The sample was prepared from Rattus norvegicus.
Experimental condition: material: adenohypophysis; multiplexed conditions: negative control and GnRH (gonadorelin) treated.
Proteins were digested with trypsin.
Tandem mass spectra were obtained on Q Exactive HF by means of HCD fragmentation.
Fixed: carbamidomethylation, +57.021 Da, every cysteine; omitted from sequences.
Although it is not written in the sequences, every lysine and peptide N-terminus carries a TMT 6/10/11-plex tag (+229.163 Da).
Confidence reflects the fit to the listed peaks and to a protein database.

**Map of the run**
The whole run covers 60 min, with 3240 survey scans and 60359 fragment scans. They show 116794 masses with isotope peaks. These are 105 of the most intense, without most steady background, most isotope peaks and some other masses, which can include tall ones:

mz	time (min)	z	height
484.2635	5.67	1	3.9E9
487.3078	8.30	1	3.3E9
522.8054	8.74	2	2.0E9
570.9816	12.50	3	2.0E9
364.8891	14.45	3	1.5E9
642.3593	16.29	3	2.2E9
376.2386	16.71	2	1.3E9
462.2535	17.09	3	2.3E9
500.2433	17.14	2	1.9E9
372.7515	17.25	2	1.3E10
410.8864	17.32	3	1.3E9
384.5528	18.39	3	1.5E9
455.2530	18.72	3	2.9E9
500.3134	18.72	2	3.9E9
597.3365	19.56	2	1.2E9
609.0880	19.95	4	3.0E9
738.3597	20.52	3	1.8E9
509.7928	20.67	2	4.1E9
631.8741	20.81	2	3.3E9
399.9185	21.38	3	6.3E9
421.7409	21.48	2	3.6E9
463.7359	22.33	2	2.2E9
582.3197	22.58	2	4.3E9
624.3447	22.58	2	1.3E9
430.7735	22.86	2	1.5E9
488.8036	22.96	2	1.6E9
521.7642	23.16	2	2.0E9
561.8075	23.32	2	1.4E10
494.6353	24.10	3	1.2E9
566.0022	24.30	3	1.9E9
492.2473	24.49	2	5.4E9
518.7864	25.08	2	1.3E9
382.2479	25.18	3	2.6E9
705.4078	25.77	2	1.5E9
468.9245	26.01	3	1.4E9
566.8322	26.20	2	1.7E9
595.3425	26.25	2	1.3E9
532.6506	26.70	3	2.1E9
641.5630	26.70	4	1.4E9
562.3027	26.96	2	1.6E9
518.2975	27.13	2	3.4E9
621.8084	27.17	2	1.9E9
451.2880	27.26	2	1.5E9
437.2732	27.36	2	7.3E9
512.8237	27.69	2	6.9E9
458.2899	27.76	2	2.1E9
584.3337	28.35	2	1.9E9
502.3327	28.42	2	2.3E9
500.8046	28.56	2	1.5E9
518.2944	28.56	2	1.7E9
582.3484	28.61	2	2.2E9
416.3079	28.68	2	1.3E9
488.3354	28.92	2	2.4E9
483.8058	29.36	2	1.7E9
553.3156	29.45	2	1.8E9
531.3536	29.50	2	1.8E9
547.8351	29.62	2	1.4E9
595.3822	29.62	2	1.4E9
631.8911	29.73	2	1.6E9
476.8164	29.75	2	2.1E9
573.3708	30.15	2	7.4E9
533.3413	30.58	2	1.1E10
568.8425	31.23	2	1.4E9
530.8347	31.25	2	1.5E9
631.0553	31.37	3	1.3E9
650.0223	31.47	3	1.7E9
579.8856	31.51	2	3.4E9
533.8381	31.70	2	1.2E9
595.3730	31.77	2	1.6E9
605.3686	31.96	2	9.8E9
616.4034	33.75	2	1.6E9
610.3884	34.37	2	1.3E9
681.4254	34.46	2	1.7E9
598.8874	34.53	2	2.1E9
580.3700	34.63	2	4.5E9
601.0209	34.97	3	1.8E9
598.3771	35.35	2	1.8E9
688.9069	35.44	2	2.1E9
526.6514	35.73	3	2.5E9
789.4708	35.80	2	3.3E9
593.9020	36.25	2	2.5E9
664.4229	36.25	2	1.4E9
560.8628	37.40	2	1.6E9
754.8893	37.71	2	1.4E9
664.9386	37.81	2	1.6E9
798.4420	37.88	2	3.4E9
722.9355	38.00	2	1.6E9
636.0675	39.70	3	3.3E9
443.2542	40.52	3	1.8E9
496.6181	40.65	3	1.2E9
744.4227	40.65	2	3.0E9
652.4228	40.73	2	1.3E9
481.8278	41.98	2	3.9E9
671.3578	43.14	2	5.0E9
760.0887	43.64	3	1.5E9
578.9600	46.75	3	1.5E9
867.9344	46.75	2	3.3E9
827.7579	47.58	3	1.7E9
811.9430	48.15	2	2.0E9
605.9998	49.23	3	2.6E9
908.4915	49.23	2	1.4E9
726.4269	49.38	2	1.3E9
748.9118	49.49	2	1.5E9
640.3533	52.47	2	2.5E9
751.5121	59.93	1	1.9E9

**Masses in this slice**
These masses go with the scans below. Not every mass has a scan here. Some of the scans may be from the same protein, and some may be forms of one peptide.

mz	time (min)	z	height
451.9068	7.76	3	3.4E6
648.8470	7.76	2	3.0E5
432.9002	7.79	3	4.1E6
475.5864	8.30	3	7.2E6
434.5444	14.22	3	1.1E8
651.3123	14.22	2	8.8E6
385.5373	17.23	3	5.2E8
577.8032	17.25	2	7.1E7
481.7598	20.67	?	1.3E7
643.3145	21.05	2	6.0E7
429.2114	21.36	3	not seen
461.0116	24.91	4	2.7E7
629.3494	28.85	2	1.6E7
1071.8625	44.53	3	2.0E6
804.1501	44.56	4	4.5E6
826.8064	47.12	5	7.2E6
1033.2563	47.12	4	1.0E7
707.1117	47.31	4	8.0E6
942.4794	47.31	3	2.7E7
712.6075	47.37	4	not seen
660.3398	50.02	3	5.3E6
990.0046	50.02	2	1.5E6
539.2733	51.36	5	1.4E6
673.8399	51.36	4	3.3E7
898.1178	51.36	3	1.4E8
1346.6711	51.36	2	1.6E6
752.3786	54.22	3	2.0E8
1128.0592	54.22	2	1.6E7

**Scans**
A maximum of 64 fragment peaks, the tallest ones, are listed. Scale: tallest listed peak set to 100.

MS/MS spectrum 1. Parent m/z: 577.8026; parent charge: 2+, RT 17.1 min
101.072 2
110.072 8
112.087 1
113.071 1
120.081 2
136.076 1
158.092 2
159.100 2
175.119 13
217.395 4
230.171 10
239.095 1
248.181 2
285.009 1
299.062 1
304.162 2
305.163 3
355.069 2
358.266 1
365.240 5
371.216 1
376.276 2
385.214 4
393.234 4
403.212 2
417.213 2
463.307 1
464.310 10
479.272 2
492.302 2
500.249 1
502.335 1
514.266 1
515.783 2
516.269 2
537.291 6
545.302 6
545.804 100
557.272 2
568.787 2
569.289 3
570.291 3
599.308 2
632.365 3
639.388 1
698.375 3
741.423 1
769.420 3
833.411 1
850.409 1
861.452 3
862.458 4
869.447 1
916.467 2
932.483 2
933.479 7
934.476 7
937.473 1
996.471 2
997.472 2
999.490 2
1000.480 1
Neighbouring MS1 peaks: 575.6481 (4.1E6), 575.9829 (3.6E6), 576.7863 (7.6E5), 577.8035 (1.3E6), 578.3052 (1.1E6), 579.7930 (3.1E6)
ID: YVM[Oxidation]GHFR
Confidence: 0.99
Source protein: Pro-opiomelanocortin (Pomc, P01194)
Ions assigned: {"precursor-CH4SO++": 545.80, "y1+": 175.12, "cleaved tag": 230.17, "a2+": 464.31, "H immonium": 110.07, "a1+": 365.24, "b1+": 393.23, "y6-CH4SO+": 698.38, "b5-CH4SO+": 769.42, "y2-NH3+": 305.16, "precursor-NH3++": 569.29, "b4-CH4SO+": 632.37, "F immonium": 120.08, "y4+": 516.27, "y5-CH4SO+": 599.31, "y1-NH3+": 158.09, "b2+": 492.30, "b5++": 417.21, "R-NH3 immonium": 112.09, "Y immonium": 136.08, "b5+": 833.41}

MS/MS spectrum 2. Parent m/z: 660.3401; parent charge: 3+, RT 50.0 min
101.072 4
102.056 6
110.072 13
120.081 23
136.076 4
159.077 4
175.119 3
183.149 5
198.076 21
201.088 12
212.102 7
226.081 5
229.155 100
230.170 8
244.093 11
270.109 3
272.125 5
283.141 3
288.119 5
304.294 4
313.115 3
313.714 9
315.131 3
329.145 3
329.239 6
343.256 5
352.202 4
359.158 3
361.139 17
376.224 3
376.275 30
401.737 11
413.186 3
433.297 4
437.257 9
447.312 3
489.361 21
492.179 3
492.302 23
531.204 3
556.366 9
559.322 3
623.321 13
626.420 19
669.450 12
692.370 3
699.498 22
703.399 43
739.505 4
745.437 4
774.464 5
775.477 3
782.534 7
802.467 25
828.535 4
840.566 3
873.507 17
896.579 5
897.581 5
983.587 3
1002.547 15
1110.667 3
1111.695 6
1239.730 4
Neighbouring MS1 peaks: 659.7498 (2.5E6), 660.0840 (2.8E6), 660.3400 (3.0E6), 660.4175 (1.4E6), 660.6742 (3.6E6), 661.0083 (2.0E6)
ID: VYPNVAENESAEAFPL
Confidence: 0.99
Source protein: Pro-opiomelanocortin (Pomc, P01194)
Ions assigned: {"y2+": 229.16, "b4+": 703.40, "b5+": 802.47, "b2+": 492.30, "F immonium": 120.08, "b6+": 873.51, "b7+": 1002.55, "cleaved tag": 230.17, "E immonium": 102.06, "b1+": 329.24, "internal ESA": 288.12, "internal AEA": 272.13, "Y immonium": 136.08, "internal AEN": 315.13, "y3+": 376.22, "internal SAEA": 359.16, "internal ESA-H2O": 270.11}

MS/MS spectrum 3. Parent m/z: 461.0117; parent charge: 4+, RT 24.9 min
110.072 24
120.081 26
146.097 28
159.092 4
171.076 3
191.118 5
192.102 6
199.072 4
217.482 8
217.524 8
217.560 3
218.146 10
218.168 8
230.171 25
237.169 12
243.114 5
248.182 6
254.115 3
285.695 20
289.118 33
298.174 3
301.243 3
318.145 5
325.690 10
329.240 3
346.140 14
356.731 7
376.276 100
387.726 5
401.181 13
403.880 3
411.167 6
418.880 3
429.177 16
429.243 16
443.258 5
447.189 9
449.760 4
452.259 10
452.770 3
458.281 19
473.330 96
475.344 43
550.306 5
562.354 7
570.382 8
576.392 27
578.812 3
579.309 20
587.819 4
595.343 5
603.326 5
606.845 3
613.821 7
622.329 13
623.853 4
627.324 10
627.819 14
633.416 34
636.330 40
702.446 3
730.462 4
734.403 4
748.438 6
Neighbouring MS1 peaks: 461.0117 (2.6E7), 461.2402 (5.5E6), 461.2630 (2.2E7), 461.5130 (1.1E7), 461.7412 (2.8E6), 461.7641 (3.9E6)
ID: VEHFRW[Oxidation]GNPPK
Confidence: 0.70
Source protein: Pro-opiomelanocortin (Pomc, P01194), if the peptide is right
Ions assigned: {"y1+": 376.28, "y2+": 473.33, "b8++": 636.33, "F immonium": 120.08, "cleaved tag": 230.17, "H immonium": 110.07, "y3++": 285.70, "b7++": 579.31, "b2+": 458.28, "b8-NH3++": 627.82, "y2++": 237.17, "b8-H2O++": 627.32, "y3+": 570.38, "b3+": 595.34, "W immonium": 159.09, "y8++": 623.85, "b5++": 449.76, "b1+": 329.24, "b3++": 298.17, "a1+": 301.24}

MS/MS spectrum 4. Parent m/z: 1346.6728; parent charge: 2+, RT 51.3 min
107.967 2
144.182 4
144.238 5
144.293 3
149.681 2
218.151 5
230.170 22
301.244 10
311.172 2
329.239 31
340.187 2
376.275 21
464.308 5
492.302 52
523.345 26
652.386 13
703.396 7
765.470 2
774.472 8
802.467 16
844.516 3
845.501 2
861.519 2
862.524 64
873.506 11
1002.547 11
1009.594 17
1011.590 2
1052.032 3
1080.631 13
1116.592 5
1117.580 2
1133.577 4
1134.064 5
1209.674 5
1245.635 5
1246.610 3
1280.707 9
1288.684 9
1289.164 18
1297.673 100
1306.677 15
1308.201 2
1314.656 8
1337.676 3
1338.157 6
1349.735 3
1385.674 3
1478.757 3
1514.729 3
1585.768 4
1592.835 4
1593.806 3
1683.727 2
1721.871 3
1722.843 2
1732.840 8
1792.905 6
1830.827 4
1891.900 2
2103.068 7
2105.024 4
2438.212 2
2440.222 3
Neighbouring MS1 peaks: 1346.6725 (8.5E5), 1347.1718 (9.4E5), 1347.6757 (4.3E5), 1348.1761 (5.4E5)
Relative to scan 2, this peptide measures about 713.33 Da heavier. Shared peaks include scan 2's b1+, b2+, b4+, b5+, b6+ and b7+.
ID: VYPNVAENES[Phospho]AEAFPLEFK
Confidence: 0.99
Source protein: Pro-opiomelanocortin (Pomc, P01194)
Ions assigned: {"precursor-H3PO4++": 1297.67, "y5+": 862.52, "b2+": 492.30, "b1+": 329.24, "y2+": 523.35, "cleaved tag": 230.17, "y1+": 376.28, "y6+": 1009.59, "b5+": 802.47, "y7+": 1080.63, "y3+": 652.39, "b7+": 1002.55, "b6+": 873.51, "a1+": 301.24, "y9+": 1280.71, "b10-H3PO4+": 1314.66, "b14-H3PO4+": 1732.84, "a5+": 774.47, "b4+": 703.40, "y17-H3PO4+": 2103.07, "precursor-NH3++": 1338.16, "y14-H3PO4+": 1792.91, "b8+": 1116.59, "b9+": 1245.64, "y8+": 1209.67, "a2+": 464.31, "b13-H3PO4+": 1585.77, "y18-H3PO4++": 1133.58, "b14+": 1830.83, "y12-H3PO4+": 1592.84, "y17-H3PO4++": 1052.03, "y13-H3PO4+": 1721.87, "y10-H3PO4+": 1349.74, "y5-H2O+": 844.52, "precursor-H2O++": 1337.68, "b12-H3PO4+": 1514.73, "internal PNV": 311.17, "y5-NH3+": 845.50, "internal PLE": 340.19, "y4+": 765.47}

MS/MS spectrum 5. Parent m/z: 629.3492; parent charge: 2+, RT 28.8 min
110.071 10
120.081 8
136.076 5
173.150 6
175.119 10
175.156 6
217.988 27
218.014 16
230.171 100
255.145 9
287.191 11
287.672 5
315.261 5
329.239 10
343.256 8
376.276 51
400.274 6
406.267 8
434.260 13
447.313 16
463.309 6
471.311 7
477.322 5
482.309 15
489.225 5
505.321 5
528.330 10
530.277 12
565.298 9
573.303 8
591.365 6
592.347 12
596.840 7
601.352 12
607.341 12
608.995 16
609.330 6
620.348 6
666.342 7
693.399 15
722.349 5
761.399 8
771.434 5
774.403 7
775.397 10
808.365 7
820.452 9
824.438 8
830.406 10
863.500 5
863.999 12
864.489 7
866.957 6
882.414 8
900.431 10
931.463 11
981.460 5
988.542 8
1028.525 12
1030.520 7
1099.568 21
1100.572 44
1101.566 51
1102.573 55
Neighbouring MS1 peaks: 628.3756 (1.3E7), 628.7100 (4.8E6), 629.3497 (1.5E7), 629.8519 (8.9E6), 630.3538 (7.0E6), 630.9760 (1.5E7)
ID: GFMTSEK
Confidence: 0.99
Source protein: Pro-opiomelanocortin (Pomc, P01194)
Ions assigned: {"cleaved tag": 230.17, "y1+": 376.28, "y4+": 693.40, "b2+": 434.26, "y3+": 592.35, "b1+": 287.19, "b3+": 565.30, "y5+": 824.44, "b6+": 882.41, "a2+": 406.27, "F immonium": 120.08, "b4+": 666.34, "precursor-H2O++": 620.35, "y2+": 505.32}

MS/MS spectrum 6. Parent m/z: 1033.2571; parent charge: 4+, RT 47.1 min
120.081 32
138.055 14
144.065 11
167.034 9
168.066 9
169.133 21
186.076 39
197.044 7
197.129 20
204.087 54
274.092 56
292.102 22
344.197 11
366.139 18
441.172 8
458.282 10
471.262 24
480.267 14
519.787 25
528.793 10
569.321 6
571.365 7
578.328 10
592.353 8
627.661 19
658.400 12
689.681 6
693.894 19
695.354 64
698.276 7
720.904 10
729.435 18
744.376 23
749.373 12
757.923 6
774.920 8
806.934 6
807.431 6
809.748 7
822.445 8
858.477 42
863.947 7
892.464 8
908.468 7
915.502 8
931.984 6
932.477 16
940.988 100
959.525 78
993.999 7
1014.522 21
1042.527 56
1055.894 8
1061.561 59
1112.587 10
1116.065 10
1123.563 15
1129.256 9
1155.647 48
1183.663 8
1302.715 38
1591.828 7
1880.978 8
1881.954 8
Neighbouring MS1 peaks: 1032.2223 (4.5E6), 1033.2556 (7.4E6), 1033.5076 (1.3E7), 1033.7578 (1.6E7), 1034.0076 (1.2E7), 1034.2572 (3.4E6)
ID: LDLSAETPVFPGNGDEQPLTENPRK and O-linked sugar of composition HexNAc1Hex1NeuAc2 (+947.323 Da), position not fixed by the fragments
Confidence: 0.90
Source protein: Pro-opiomelanocortin (Pomc, P01194)
Ions assigned: {"y15++": 940.99, "b7+": 959.53, "Y0+++": 1061.56, "NeuAc-H2O oxonium": 274.09, "HexNAc oxonium": 204.09, "b9+": 1155.65, "b6+": 858.48, "HexNAc-H2O oxonium": 186.08, "b10+": 1302.72, "F immonium": 120.08, "NeuAc oxonium": 292.10, "y16++": 1014.52, "internal PV-CO": 169.13, "internal PV": 197.13, "y15+++": 627.66, "b5+": 729.44, "HexHexNAc oxonium": 366.14, "y15-NH3++": 932.48, "HexNAc fragment oxonium": 138.06, "b4+": 658.40, "internal PVF": 344.20, "HexNAc fragment oxonium": 144.07, "b2+": 458.28, "y10++": 720.90, "y18++": 1112.59, "HexNAc-2H2O oxonium": 168.07, "Y1+++": 1129.26, "y15+": 1880.98, "internal PGNGD": 441.17, "y8++": 592.35, "y14++": 892.46, "b3+": 571.37, "Y0++": 1591.83, "y13++": 863.95, "y12++ 13C": 807.43, "y15-H2O++": 931.98, "y12++": 806.93}

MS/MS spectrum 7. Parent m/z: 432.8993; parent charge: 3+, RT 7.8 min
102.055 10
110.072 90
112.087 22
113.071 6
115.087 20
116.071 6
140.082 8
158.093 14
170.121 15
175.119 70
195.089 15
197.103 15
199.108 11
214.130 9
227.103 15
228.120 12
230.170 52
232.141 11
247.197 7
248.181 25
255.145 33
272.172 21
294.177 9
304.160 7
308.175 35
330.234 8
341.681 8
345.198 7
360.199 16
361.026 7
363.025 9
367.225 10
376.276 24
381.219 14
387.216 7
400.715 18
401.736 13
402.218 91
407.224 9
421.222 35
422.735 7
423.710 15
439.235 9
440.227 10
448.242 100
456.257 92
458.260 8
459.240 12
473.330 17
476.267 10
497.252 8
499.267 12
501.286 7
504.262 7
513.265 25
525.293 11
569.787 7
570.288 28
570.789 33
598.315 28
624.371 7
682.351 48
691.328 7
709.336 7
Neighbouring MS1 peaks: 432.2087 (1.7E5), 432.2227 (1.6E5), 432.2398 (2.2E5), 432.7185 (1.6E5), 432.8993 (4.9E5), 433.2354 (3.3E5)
ID: GDGRPEPSPR
Confidence: 0.98
Source protein: Pro-opiomelanocortin (Pomc, P01194)
Ions assigned: {"y8++": 448.24, "y4+": 456.26, "b2+": 402.22, "y1+": 175.12, "cleaved tag": 230.17, "y6+": 682.35, "b6++": 421.22, "b4++": 308.18, "y2-NH3+": 255.15, "b4-NH3+": 598.32, "b8++": 513.27, "R-NH3 immonium": 112.09, "y2+": 272.17, "internal PE": 227.10, "y1-NH3+": 158.09, "b3+": 459.24, "internal PE-CO": 199.11, "internal GRPE": 440.23, "E immonium": 102.06, "y4-NH3+": 439.24, "internal GR": 214.13, "y6++": 341.68, "b8-H2O++": 504.26}

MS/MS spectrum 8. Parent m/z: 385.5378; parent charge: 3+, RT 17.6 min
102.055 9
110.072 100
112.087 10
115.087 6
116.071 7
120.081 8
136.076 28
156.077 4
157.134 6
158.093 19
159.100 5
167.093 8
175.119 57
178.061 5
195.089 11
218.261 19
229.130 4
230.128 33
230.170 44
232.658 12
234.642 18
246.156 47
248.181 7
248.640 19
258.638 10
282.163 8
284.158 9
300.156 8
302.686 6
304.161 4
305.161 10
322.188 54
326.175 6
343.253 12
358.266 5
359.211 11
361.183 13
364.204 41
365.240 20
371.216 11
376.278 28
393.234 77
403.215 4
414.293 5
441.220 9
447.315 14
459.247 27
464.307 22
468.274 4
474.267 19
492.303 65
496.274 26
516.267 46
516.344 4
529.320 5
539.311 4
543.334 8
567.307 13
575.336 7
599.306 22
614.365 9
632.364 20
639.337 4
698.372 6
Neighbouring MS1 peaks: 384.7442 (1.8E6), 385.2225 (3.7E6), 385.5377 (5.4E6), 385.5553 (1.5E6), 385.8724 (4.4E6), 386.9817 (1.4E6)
The same neutral mass as scan 1, at another charge. Recurring here: that scan's b1+, b2+, y1+ and y4+.
ID: YVM[Oxidation]GHFR
Confidence: 0.99
Source protein: Pro-opiomelanocortin (Pomc, P01194)
Ions assigned: {"H immonium": 110.07, "b1+": 393.23, "b2+": 492.30, "y1+": 175.12, "y2+": 322.19, "y4+": 516.27, "cleaved tag": 230.17, "precursor-CH4SO+++": 364.20, "y3++": 230.13, "Y immonium": 136.08, "y3+": 459.25, "a2+": 464.31, "y5-CH4SO+": 599.31, "b4-CH4SO+": 632.36, "a1+": 365.24, "y1-NH3+": 158.09, "internal GH": 195.09, "y4++": 258.64, "y2-NH3+": 305.16, "R-NH3 immonium": 112.09, "F immonium": 120.08, "internal GH-CO": 167.09, "b3-CH4SO+": 575.34, "y6-CH4SO+": 698.37, "b3+": 639.34}

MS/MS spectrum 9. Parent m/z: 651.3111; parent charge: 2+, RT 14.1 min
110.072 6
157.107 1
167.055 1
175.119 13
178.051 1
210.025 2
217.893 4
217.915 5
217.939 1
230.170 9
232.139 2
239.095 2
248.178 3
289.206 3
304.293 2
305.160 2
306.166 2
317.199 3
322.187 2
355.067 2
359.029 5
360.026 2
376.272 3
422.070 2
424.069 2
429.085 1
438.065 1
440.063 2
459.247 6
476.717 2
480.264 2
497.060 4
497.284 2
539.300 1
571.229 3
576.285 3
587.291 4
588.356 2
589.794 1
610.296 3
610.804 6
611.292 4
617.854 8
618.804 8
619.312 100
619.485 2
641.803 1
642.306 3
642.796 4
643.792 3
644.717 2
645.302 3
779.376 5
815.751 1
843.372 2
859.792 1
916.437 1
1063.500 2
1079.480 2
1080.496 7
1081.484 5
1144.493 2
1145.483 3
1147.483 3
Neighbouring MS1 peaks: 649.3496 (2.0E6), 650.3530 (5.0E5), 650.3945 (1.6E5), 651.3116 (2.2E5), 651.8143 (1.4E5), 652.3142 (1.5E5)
ID: SYSM[Oxidation]EHFR
Confidence: 0.98
Source protein: Pro-opiomelanocortin (Pomc, P01194)
Ions assigned: {"precursor-CH4SO++": 619.31, "y1+": 175.12, "cleaved tag": 230.17, "H immonium": 110.07, "y3+": 459.25, "b5-CH4SO+": 779.38, "precursor-NH3++": 642.80, "b1+": 317.20, "precursor-H2O++": 642.31, "a1+": 289.21, "b2+": 480.26, "y2-NH3+": 305.16, "y2+": 322.19, "b5+": 843.37, "b7-CH4SO+": 1063.50, "b6-CH4SO+": 916.44, "y1-H2O+": 157.11, "a3+": 539.30}

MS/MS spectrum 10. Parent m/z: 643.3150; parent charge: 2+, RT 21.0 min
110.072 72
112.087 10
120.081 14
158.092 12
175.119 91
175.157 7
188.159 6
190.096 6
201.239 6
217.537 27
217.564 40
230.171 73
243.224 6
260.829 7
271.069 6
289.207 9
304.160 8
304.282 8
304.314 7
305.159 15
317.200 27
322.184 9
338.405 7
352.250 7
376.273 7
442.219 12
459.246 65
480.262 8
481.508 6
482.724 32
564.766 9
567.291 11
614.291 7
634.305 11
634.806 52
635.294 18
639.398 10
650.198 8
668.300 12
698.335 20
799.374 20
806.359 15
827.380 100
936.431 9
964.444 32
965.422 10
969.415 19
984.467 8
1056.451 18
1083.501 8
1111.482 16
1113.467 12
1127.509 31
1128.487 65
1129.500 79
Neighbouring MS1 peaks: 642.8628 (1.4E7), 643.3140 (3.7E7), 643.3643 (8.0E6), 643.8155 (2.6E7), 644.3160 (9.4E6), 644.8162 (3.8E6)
Compared with scan 9, this peptide measures about 15.99 Da lighter. Shared peaks include that scan's b1+, b2+, y1+, y2+ and y3+. Moved by the same mass: that scan's b5+ to 827.38.
ID: SYSMEHFR
Confidence: 0.99
Source protein: Pro-opiomelanocortin (Pomc, P01194)
Ions assigned: {"b5+": 827.38, "y1+": 175.12, "cleaved tag": 230.17, "H immonium": 110.07, "y3+": 459.25, "precursor-NH3++": 634.81, "b6+": 964.44, "b6++": 482.72, "b1+": 317.20, "b4+": 698.34, "y7+": 969.42, "y2-NH3+": 305.16, "y6+": 806.36, "F immonium": 120.08, "y3-NH3+": 442.22, "y1-NH3+": 158.09, "precursor-H2O++": 634.31, "b3+": 567.29, "R-NH3 immonium": 112.09, "a1+": 289.21, "y2+": 322.18, "b2+": 480.26}

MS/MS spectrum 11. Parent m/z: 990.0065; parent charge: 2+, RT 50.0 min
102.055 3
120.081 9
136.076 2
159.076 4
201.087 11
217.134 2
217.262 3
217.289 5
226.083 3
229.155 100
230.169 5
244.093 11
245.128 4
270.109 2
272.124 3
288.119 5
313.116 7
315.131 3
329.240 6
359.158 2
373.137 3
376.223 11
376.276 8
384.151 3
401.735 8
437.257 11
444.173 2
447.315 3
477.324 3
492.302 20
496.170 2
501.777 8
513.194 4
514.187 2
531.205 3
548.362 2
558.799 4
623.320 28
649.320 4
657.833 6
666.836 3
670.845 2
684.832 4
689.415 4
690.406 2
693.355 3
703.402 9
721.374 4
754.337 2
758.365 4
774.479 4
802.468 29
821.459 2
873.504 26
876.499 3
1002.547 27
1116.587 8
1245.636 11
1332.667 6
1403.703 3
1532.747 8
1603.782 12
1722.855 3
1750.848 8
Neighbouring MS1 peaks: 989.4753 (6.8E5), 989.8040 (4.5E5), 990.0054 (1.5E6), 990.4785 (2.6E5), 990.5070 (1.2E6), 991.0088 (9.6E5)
Same neutral mass as scan 2, at another charge and at about the same time. The peaks in common include scan 2's b1+, b2+, b4+, b5+, b6+, b7+, y2+ and y3+.
ID: VYPNVAENESAEAFPL
Confidence: 0.99
Source protein: Pro-opiomelanocortin (Pomc, P01194)
Ions assigned: {"y2+": 229.16, "b5+": 802.47, "b7+": 1002.55, "b6+": 873.50, "b2+": 492.30, "b13+": 1603.78, "internal EN": 244.09, "internal AE": 201.09, "b9+": 1245.64, "y3+": 376.22, "F immonium": 120.08, "b4+": 703.40, "b8+": 1116.59, "b12+": 1532.75, "b14+": 1750.85, "b1+": 329.24, "b10+": 1332.67, "internal ESA": 288.12, "cleaved tag": 230.17, "internal SA": 159.08, "internal FP": 245.13, "b11+": 1403.70, "internal ENE": 373.14, "internal AEA": 272.12, "internal AEN": 315.13, "a14+": 1722.86, "E immonium": 102.06, "internal EN-H2O": 226.08, "internal AENE": 444.17, "internal FP-CO": 217.13, "Y immonium": 136.08, "internal ESA-H2O": 270.11, "internal SAEA": 359.16}

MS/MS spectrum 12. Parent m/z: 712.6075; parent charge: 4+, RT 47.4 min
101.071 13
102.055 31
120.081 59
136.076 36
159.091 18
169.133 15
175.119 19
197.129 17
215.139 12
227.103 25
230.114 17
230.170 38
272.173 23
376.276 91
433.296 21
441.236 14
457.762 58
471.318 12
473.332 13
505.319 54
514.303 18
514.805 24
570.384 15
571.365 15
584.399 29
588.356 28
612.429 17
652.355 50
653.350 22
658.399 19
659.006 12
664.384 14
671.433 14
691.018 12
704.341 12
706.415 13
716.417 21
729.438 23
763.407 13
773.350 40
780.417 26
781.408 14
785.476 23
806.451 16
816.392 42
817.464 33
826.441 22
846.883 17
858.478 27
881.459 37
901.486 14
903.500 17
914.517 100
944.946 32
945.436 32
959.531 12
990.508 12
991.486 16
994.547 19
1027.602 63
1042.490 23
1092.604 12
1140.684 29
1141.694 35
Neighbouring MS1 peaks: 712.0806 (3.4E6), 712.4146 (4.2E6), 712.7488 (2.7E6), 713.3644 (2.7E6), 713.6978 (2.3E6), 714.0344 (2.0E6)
ID: LDLSAETPVFPGNGDEQPLTENPR with a sodium ion in place of a proton (+21.982 Da); the site is not settled
Confidence: 0.40
Source protein: Pro-opiomelanocortin (Pomc, P01194), if the peptide is right
Ions assigned: {"F immonium": 120.08, "y14++": 773.35, "cleaved tag": 230.17, "y17++": 944.95, "E immonium": 102.06, "b6+": 858.48, "y2+": 272.17, "b5+": 729.44, "y7+": 826.44, "b4+": 658.40, "y1+": 175.12, "y15++": 846.88, "b3+": 571.37, "Q immonium": 101.07, "b7+": 959.53}

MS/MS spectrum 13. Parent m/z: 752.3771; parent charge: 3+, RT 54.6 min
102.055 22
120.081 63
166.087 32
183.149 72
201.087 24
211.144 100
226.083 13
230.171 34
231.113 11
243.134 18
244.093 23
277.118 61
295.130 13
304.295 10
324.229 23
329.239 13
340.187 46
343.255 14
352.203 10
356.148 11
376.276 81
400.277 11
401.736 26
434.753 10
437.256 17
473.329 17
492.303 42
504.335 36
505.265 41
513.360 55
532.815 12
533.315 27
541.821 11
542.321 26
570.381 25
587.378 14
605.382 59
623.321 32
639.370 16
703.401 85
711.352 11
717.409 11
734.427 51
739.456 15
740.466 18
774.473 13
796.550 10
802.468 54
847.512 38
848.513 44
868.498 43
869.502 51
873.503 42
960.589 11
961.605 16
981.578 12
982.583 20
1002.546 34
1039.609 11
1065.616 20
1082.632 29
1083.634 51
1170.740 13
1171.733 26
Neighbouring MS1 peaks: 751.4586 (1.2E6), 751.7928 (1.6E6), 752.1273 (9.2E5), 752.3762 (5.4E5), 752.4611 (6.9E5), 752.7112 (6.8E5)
Compared with scan 2, this peptide measures about 276.11 Da heavier. Recurring here: that scan's b1+, b2+, b4+, b5+, b6+ and b7+. Shifted by that mass: that scan's y2+ to 505.27 (y4+ here).
ID: VYPNVAENESAEAFPLEF
Confidence: 0.99
Source protein: Pro-opiomelanocortin (Pomc, P01194)
Ions assigned: {"b4+": 703.40, "F immonium": 120.08, "y2-H2O+": 277.12, "b5+": 802.47, "internal PLE": 340.19, "b6+": 873.50, "b2+": 492.30, "y4+": 505.27, "b7+": 1002.55, "cleaved tag": 230.17, "y1+": 166.09, "E immonium": 102.06, "y2+": 295.13, "a5+": 774.47, "b1+": 329.24}

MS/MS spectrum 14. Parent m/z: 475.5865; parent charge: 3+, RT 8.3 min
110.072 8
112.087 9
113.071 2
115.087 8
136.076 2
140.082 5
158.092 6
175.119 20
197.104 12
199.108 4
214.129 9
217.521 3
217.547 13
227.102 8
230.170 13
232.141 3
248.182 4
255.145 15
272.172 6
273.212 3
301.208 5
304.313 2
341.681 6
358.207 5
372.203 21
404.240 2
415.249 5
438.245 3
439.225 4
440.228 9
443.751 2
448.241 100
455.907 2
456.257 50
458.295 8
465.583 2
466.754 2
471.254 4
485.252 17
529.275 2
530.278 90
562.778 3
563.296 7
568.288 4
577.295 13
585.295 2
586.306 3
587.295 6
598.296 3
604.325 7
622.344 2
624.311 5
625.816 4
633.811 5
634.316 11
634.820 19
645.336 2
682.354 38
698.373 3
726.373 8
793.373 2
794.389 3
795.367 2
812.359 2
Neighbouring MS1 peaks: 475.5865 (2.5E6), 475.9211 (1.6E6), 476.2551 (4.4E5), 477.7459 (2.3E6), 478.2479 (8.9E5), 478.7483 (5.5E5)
Relative to scan 7, the neutral mass is about 128.06 Da heavier. Shared peaks include that scan's y1+, y2+, y4+, y6+, y6++ and y8++. Shifted by that mass, divided by the ion's charge: scan 7's b2+ to 530.28 (b4+ here), b3+ to 587.30 (b5+ here), b4++ to 372.20 (b6++ here), b6++ to 485.25 (b8++ here), b8++ to 577.30 (b10++ here).
ID: AGGDGRPEPSPR
Confidence: 0.99
Source protein: Pro-opiomelanocortin (Pomc, P01194)
Ions assigned: {"y8++": 448.24, "b4+": 530.28, "y4+": 456.26, "y6+": 682.35, "b6++": 372.20, "y1+": 175.12, "b8++": 485.25, "y2-NH3+": 255.15, "cleaved tag": 230.17, "b10++": 577.30, "R-NH3 immonium": 112.09, "internal GR": 214.13, "internal GRPE": 440.23, "internal PE": 227.10, "b6-NH3+": 726.37, "b5+": 587.30, "y2+": 272.17, "y1-NH3+": 158.09, "y6++": 341.68, "b1+": 301.21, "b3+": 415.25, "internal PE-CO": 199.11, "b10-H2O++": 568.29, "y4-NH3+": 439.23, "b11++": 625.82, "a1+": 273.21, "y4-H2O+": 438.25, "y11++": 562.78, "y5+": 585.30}

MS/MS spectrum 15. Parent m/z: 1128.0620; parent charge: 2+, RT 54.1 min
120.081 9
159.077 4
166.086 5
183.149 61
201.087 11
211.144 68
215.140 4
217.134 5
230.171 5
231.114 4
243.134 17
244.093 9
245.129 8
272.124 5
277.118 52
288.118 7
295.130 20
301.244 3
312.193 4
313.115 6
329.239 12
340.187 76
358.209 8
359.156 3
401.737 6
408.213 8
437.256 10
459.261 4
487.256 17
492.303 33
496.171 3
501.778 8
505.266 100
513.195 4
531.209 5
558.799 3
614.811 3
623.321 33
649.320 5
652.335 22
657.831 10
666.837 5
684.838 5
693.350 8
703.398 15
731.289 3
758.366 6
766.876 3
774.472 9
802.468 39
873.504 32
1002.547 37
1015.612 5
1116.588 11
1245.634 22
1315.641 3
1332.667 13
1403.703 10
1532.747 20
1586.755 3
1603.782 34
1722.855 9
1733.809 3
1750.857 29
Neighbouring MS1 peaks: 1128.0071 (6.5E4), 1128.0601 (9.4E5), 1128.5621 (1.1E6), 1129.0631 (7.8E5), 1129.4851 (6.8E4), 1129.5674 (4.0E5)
Same neutral mass as scan 13, in a different charge state and at about the same time. Recurring here: that scan's b2+, b4+, b5+, b6+, b7+, y1+, y2+ and y4+.
ID: VYPNVAENESAEAFPLEF
Confidence: 0.99
Source protein: Pro-opiomelanocortin (Pomc, P01194)
Ions assigned: {"y4+": 505.27, "internal PLE": 340.19, "internal PL": 211.14, "internal PL-CO": 183.15, "y2-H2O+": 277.12, "b5+": 802.47, "b7+": 1002.55, "b13+": 1603.78, "b2+": 492.30, "b6+": 873.50, "b14+": 1750.86, "y5+": 652.34, "b9+": 1245.63, "b12+": 1532.75, "y2+": 295.13, "y4-H2O+": 487.26, "internal LE": 243.13, "b4+": 703.40, "b10+": 1332.67, "b1+": 329.24, "b8+": 1116.59, "internal AE": 201.09, "b11+": 1403.70, "internal EN": 244.09, "a14+": 1722.86, "F immonium": 120.08, "a5+": 774.47, "y3+": 408.21, "internal FP": 245.13, "internal ESA": 288.12, "cleaved tag": 230.17, "internal AEA": 272.12, "y1+": 166.09, "internal FP-CO": 217.13, "internal LE-CO": 215.14, "internal SA": 159.08, "internal SAEA": 359.16, "b13-NH3+": 1586.76, "a1+": 301.24, "b10-NH3+": 1315.64}

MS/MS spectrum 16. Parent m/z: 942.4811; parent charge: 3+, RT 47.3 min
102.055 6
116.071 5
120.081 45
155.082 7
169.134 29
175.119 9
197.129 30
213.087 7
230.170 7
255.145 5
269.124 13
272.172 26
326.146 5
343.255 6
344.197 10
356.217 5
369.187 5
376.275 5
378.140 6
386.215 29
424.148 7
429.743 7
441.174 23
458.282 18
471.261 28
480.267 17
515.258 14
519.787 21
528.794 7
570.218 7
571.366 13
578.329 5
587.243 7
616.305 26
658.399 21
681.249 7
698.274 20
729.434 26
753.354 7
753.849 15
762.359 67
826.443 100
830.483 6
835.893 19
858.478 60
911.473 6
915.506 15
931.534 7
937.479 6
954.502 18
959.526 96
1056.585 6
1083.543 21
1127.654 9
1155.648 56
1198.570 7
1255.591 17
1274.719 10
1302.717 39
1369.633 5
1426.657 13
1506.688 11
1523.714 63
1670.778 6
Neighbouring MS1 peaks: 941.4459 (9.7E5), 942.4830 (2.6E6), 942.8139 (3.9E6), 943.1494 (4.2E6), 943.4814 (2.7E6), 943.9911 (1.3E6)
ID: LDLSAETPVFPGNGDEQPLTENPR
Confidence: 0.99
Source protein: Pro-opiomelanocortin (Pomc, P01194)
Ions assigned: {"y7+": 826.44, "b7+": 959.53, "y14++": 762.36, "y14+": 1523.71, "b6+": 858.48, "b9+": 1155.65, "F immonium": 120.08, "b10+": 1302.72, "internal PV": 197.13, "y3+": 386.22, "internal PV-CO": 169.13, "b5+": 729.43, "y2+": 272.17, "y5+": 616.31, "internal PGNGD": 441.17, "y9+": 1083.54, "b4+": 658.40, "y15++": 835.89, "b2+": 458.28, "y8+": 954.50, "y11+": 1255.59, "y14-NH3++": 753.85, "y4+": 515.26, "internal PGN": 269.12, "b3+": 571.37, "y13+": 1426.66, "y14-NH3+": 1506.69, "internal PVF": 344.20, "a10+": 1274.72, "a9+": 1127.65, "y1+": 175.12, "internal PGNGDE": 570.22, "cleaved tag": 230.17, "internal PG": 155.08, "y10+": 1198.57, "y14-H2O++": 753.35, "a7+": 931.53, "a6+": 830.48, "b1+": 343.26, "y15+": 1670.78, "E immonium": 102.06, "b8+": 1056.59, "y8-NH3+": 937.48, "internal PGNG": 326.15, "y2-NH3+": 255.15, "y3-NH3+": 369.19, "y12+": 1369.63}

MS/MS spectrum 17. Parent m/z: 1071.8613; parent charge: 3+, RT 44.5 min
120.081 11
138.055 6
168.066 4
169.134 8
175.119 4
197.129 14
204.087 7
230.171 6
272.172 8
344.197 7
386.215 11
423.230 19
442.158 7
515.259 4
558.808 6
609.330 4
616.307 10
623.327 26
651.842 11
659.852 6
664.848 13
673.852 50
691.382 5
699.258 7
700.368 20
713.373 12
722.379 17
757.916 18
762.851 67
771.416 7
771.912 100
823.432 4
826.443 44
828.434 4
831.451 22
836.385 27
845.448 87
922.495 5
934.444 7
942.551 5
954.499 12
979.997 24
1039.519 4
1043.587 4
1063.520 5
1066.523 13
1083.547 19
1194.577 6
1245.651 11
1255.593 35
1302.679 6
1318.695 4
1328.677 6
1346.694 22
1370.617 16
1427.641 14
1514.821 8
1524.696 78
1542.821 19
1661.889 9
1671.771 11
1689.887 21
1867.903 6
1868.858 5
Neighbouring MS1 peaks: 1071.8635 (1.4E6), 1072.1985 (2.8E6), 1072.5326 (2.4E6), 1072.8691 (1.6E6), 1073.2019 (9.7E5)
Compared with scan 16, the neutral mass is about 388.14 Da heavier. Shared peaks include that scan's y2+, y3+, y4+, y5+, y7+, y8+, y9+ and y11+.
ID: ACRLDLSAETPVFPGN[Deamidated]GDEQPLTENPR
Confidence: 0.99
Source protein: Pro-opiomelanocortin (Pomc, P01194)
Ions assigned: {"b12++": 771.91, "b5+": 845.45, "y14+": 1524.70, "y14++": 762.85, "b10++": 673.85, "y7+": 826.44, "y11+": 1255.59, "y15++": 836.39, "b9++": 623.33, "b16++": 980.00, "b10+": 1346.69, "b13+": 1689.89, "b5++": 423.23, "b12+": 1542.82, "y9+": 1083.55, "b11++": 722.38, "y12+": 1370.62, "y13+": 1427.64, "internal PV": 197.13, "b10-H2O++": 664.85, "y9-NH3+": 1066.52, "b11-H2O++": 713.37, "y8+": 954.50, "y15+": 1671.77, "b9+": 1245.65, "F immonium": 120.08, "y3+": 386.22, "y5+": 616.31, "a13+": 1661.89, "y2+": 272.17, "a12+": 1514.82, "internal PV-CO": 169.13, "internal PGN[Deamidated]GD": 442.16, "y17++": 934.44, "internal PVF": 344.20, "cleaved tag": 230.17, "b10-H2O+": 1328.68, "y17+": 1867.90, "b8++": 558.81, "b20++": 1194.58, "y4+": 515.26, "a10+": 1318.70, "y1+": 175.12, "b5-NH3+": 828.43}

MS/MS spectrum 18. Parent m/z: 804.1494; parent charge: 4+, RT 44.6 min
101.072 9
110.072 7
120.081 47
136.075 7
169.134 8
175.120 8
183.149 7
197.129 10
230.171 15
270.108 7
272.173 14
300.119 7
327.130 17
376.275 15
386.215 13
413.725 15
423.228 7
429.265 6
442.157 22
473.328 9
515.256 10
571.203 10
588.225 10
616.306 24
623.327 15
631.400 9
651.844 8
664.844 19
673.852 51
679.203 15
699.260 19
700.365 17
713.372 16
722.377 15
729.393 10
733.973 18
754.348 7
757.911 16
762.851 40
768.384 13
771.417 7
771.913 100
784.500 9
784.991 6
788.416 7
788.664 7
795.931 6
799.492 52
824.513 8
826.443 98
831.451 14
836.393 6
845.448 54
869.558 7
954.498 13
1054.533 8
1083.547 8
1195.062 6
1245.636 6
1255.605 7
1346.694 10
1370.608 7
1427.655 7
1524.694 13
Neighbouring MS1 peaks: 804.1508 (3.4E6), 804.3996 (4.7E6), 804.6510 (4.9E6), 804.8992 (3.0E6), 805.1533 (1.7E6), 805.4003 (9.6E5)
Same neutral mass as scan 17, at another charge and at about the same time. Shared peaks include scan 17's y8+, y9+, y11+, y12+, y13+, y14+, y14++ and y15++.
ID: ACRLDLSAETPVFPGN[Deamidated]GDEQPLTENPR
Confidence: 0.95
Source protein: Pro-opiomelanocortin (Pomc, P01194)
Ions assigned: {"b12++": 771.91, "y7+": 826.44, "b5+": 845.45, "b10++": 673.85, "F immonium": 120.08, "y14++": 762.85, "y5+": 616.31, "internal PGN[Deamidated]GD": 442.16, "b10-H2O++": 664.84, "internal PGN[Deamidated]G": 327.13, "b11-H2O++": 713.37, "b11++": 722.38, "b9++": 623.33, "cleaved tag": 230.17, "y7++": 413.73, "y2+": 272.17, "y8+": 954.50, "y3+": 386.22, "y14+": 1524.69, "b10+": 1346.69, "y6+": 729.39, "internal PV": 197.13, "y4+": 515.26, "internal PGN[Deamidated]GDE": 571.20, "Q immonium": 101.07, "internal PV-CO": 169.13, "y9+": 1083.55, "y1+": 175.12, "internal PGN[Deamidated]": 270.11, "y14-NH3++": 754.35, "b5++": 423.23, "y13+": 1427.66, "y11+": 1255.61, "y12+": 1370.61, "y15++": 836.39, "b9+": 1245.64}

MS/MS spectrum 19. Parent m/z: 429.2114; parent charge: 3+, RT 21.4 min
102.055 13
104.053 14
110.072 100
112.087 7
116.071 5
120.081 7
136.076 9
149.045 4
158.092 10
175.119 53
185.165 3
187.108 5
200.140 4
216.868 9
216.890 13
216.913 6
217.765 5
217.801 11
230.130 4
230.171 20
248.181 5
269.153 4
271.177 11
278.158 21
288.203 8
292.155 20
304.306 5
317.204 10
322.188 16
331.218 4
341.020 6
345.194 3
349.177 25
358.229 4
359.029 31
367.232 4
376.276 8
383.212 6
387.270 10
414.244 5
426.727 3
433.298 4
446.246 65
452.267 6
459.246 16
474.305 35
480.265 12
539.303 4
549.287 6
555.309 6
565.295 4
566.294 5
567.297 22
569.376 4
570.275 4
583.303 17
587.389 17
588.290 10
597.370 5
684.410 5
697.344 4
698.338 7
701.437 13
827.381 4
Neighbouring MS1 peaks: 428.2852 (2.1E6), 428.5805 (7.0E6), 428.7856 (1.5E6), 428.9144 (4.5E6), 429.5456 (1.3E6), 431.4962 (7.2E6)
The same neutral mass as scan 10, at another charge and at about the same time. The peaks in common include scan 10's b1+, b2+, b3+, b4+, b5+, y1+, y2+ and y3+.
ID: SYSMEHFR
Confidence: 0.99
Source protein: Pro-opiomelanocortin (Pomc, P01194)
Ions assigned: {"H immonium": 110.07, "y1+": 175.12, "b3+": 567.30, "cleaved tag": 230.17, "y3+": 459.25, "y2+": 322.19, "M immonium": 104.05, "E immonium": 102.06, "b2+": 480.27, "y4+": 588.29, "y1-NH3+": 158.09, "b1+": 317.20, "Y immonium": 136.08, "b4+": 698.34, "R-NH3 immonium": 112.09, "F immonium": 120.08, "b3-H2O+": 549.29, "a2+": 452.27, "y3++": 230.13, "a3+": 539.30, "b5+": 827.38, "y4-H2O+": 570.28}

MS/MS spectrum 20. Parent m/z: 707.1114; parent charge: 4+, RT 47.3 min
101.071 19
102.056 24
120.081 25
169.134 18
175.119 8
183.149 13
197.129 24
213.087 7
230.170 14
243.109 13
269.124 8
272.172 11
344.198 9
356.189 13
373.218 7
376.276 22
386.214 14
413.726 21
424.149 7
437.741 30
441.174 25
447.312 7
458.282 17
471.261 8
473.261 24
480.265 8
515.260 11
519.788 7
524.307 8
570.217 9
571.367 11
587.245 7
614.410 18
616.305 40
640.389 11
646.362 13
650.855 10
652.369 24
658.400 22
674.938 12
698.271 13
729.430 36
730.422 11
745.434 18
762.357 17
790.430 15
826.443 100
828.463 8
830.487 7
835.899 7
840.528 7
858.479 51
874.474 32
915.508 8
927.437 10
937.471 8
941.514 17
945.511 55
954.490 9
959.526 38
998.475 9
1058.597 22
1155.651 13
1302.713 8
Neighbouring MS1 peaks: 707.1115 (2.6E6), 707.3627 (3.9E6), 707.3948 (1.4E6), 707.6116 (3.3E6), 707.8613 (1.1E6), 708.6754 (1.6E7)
Same neutral mass as scan 16, at another charge and at about the same time. Recurring here: scan 16's y2+, y3+, y4+, y5+, y7+, y8+, y14++ and y15++.
ID: LDLSAETPVFPGNGDEQPLTENPR
Confidence: 0.99
Source protein: Pro-opiomelanocortin (Pomc, P01194)
Ions assigned: {"y7+": 826.44, "b6+": 858.48, "y5+": 616.31, "b7+": 959.53, "b5+": 729.43, "F immonium": 120.08, "internal PGNGD": 441.17, "E immonium": 102.06, "internal PV": 197.13, "b4+": 658.40, "y7++": 413.73, "Q immonium": 101.07, "internal PV-CO": 169.13, "y14++": 762.36, "b7-H2O+": 941.51, "b2+": 458.28, "y3+": 386.21, "cleaved tag": 230.17, "b9+": 1155.65, "y6-H2O++": 356.19, "y4+": 515.26, "b4-H2O+": 640.39, "b3+": 571.37, "y2+": 272.17, "internal PGNGDE": 570.22, "y8+": 954.49, "internal PVF": 344.20, "y1+": 175.12, "internal PGN": 269.12, "b10+": 1302.71, "y8-NH3+": 937.47, "y15++": 835.90, "a6+": 830.49}

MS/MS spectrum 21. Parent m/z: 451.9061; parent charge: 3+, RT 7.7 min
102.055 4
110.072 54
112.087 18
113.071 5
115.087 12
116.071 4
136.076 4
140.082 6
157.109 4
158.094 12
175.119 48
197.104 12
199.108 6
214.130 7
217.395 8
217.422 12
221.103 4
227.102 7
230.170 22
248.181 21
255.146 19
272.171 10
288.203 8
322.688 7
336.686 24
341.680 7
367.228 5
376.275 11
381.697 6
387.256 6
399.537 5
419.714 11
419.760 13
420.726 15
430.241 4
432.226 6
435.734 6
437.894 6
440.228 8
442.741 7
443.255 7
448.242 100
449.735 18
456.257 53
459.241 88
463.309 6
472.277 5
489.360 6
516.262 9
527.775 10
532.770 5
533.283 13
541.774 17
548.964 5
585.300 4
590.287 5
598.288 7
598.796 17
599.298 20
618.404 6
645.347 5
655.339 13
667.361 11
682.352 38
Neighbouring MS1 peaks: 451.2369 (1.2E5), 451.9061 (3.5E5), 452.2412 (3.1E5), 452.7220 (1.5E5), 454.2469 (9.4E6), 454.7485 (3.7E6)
Relative to scan 7, this peptide measures about 57.02 Da heavier. The two peak together, so the shorter may have broken off the longer in the ion source. Shared peaks include that scan's y1+, y2+, y4+, y6+, y6++ and y8++. Moved by the same mass, divided by the ion's charge: that scan's b2+ to 459.24 (b3+ here), b3+ to 516.26 (b4+ here), b4++ to 336.69 (b5++ here), b6++ to 449.74 (b7++ here), b8++ to 541.77 (b9++ here).
ID: GGDGRPEPSPR
Confidence: 0.99
Source protein: Pro-opiomelanocortin (Pomc, P01194)
Ions assigned: {"y8++": 448.24, "b3+": 459.24, "y4+": 456.26, "y1+": 175.12, "y6+": 682.35, "b5++": 336.69, "cleaved tag": 230.17, "y2-NH3+": 255.15, "R-NH3 immonium": 112.09, "b7++": 449.74, "b9++": 541.77, "b5-NH3+": 655.34, "y1-NH3+": 158.09, "y2+": 272.17, "b4+": 516.26, "internal GRPE": 440.23, "y6++": 341.68, "internal PE": 227.10, "internal GR": 214.13, "internal PE-CO": 199.11, "b9-H2O++": 532.77, "E immonium": 102.06, "y1-H2O+": 157.11, "y5+": 585.30}

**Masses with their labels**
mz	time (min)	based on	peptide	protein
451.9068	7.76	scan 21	GGDGRPEPSPR	Pomc
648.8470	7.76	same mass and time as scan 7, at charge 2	GDGRPEPSPR	Pomc
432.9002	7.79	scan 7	GDGRPEPSPR	Pomc
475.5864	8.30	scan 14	AGGDGRPEPSPR	Pomc
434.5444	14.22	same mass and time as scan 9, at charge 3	SYSM[Oxidation]EHFR	Pomc
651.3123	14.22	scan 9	SYSM[Oxidation]EHFR	Pomc
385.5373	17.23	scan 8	YVM[Oxidation]GHFR	Pomc
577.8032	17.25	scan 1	YVM[Oxidation]GHFR	Pomc
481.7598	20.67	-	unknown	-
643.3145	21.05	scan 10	SYSMEHFR	Pomc
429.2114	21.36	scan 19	SYSMEHFR	Pomc
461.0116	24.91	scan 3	VEHFRW[Oxidation]GNPPK (uncertain)	Pomc, if the peptide is right
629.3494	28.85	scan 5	GFMTSEK	Pomc
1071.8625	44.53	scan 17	ACRLDLSAETPVFPGN[Deamidated]GDEQPLTENPR	Pomc
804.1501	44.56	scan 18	ACRLDLSAETPVFPGN[Deamidated]GDEQPLTENPR	Pomc
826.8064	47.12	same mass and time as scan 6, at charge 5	LDLSAETPVFPGNGDEQPLTENPRK with O-linked sugar of composition HexNAc1Hex1NeuAc2 (+947.323 Da) (unlocalised)	Pomc
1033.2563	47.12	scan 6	LDLSAETPVFPGNGDEQPLTENPRK with O-linked sugar of composition HexNAc1Hex1NeuAc2 (+947.323 Da) (unlocalised)	Pomc
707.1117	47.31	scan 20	LDLSAETPVFPGNGDEQPLTENPR	Pomc
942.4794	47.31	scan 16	LDLSAETPVFPGNGDEQPLTENPR	Pomc
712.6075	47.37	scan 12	LDLSAETPVFPGNGDEQPLTENPR + a sodium ion in place of a proton (+21.982 Da) (site open) (only a guess)	Pomc, if the peptide is right
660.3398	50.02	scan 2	VYPNVAENESAEAFPL	Pomc
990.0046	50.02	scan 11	VYPNVAENESAEAFPL	Pomc
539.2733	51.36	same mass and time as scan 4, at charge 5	VYPNVAENES[Phospho]AEAFPLEFK	Pomc
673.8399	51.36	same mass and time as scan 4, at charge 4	VYPNVAENES[Phospho]AEAFPLEFK	Pomc
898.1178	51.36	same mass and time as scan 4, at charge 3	VYPNVAENES[Phospho]AEAFPLEFK	Pomc
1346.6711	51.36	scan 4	VYPNVAENES[Phospho]AEAFPLEFK	Pomc
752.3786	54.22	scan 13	VYPNVAENESAEAFPLEF	Pomc
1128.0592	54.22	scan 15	VYPNVAENESAEAFPLEF	Pomc

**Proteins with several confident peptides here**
- Scans 1, 2, 4, 5, 6, 7, 8, 9, 10, 11, 13, 14, 15, 16, 17, 18, 19, 20 and 21: 12 peptides of Pro-opiomelanocortin (Pomc, P01194). These scans cover residues 49-83, 108-119, 124-131, 145-163 and 207-213 of its 235 residues. Scans 3 and 12 may belong here too.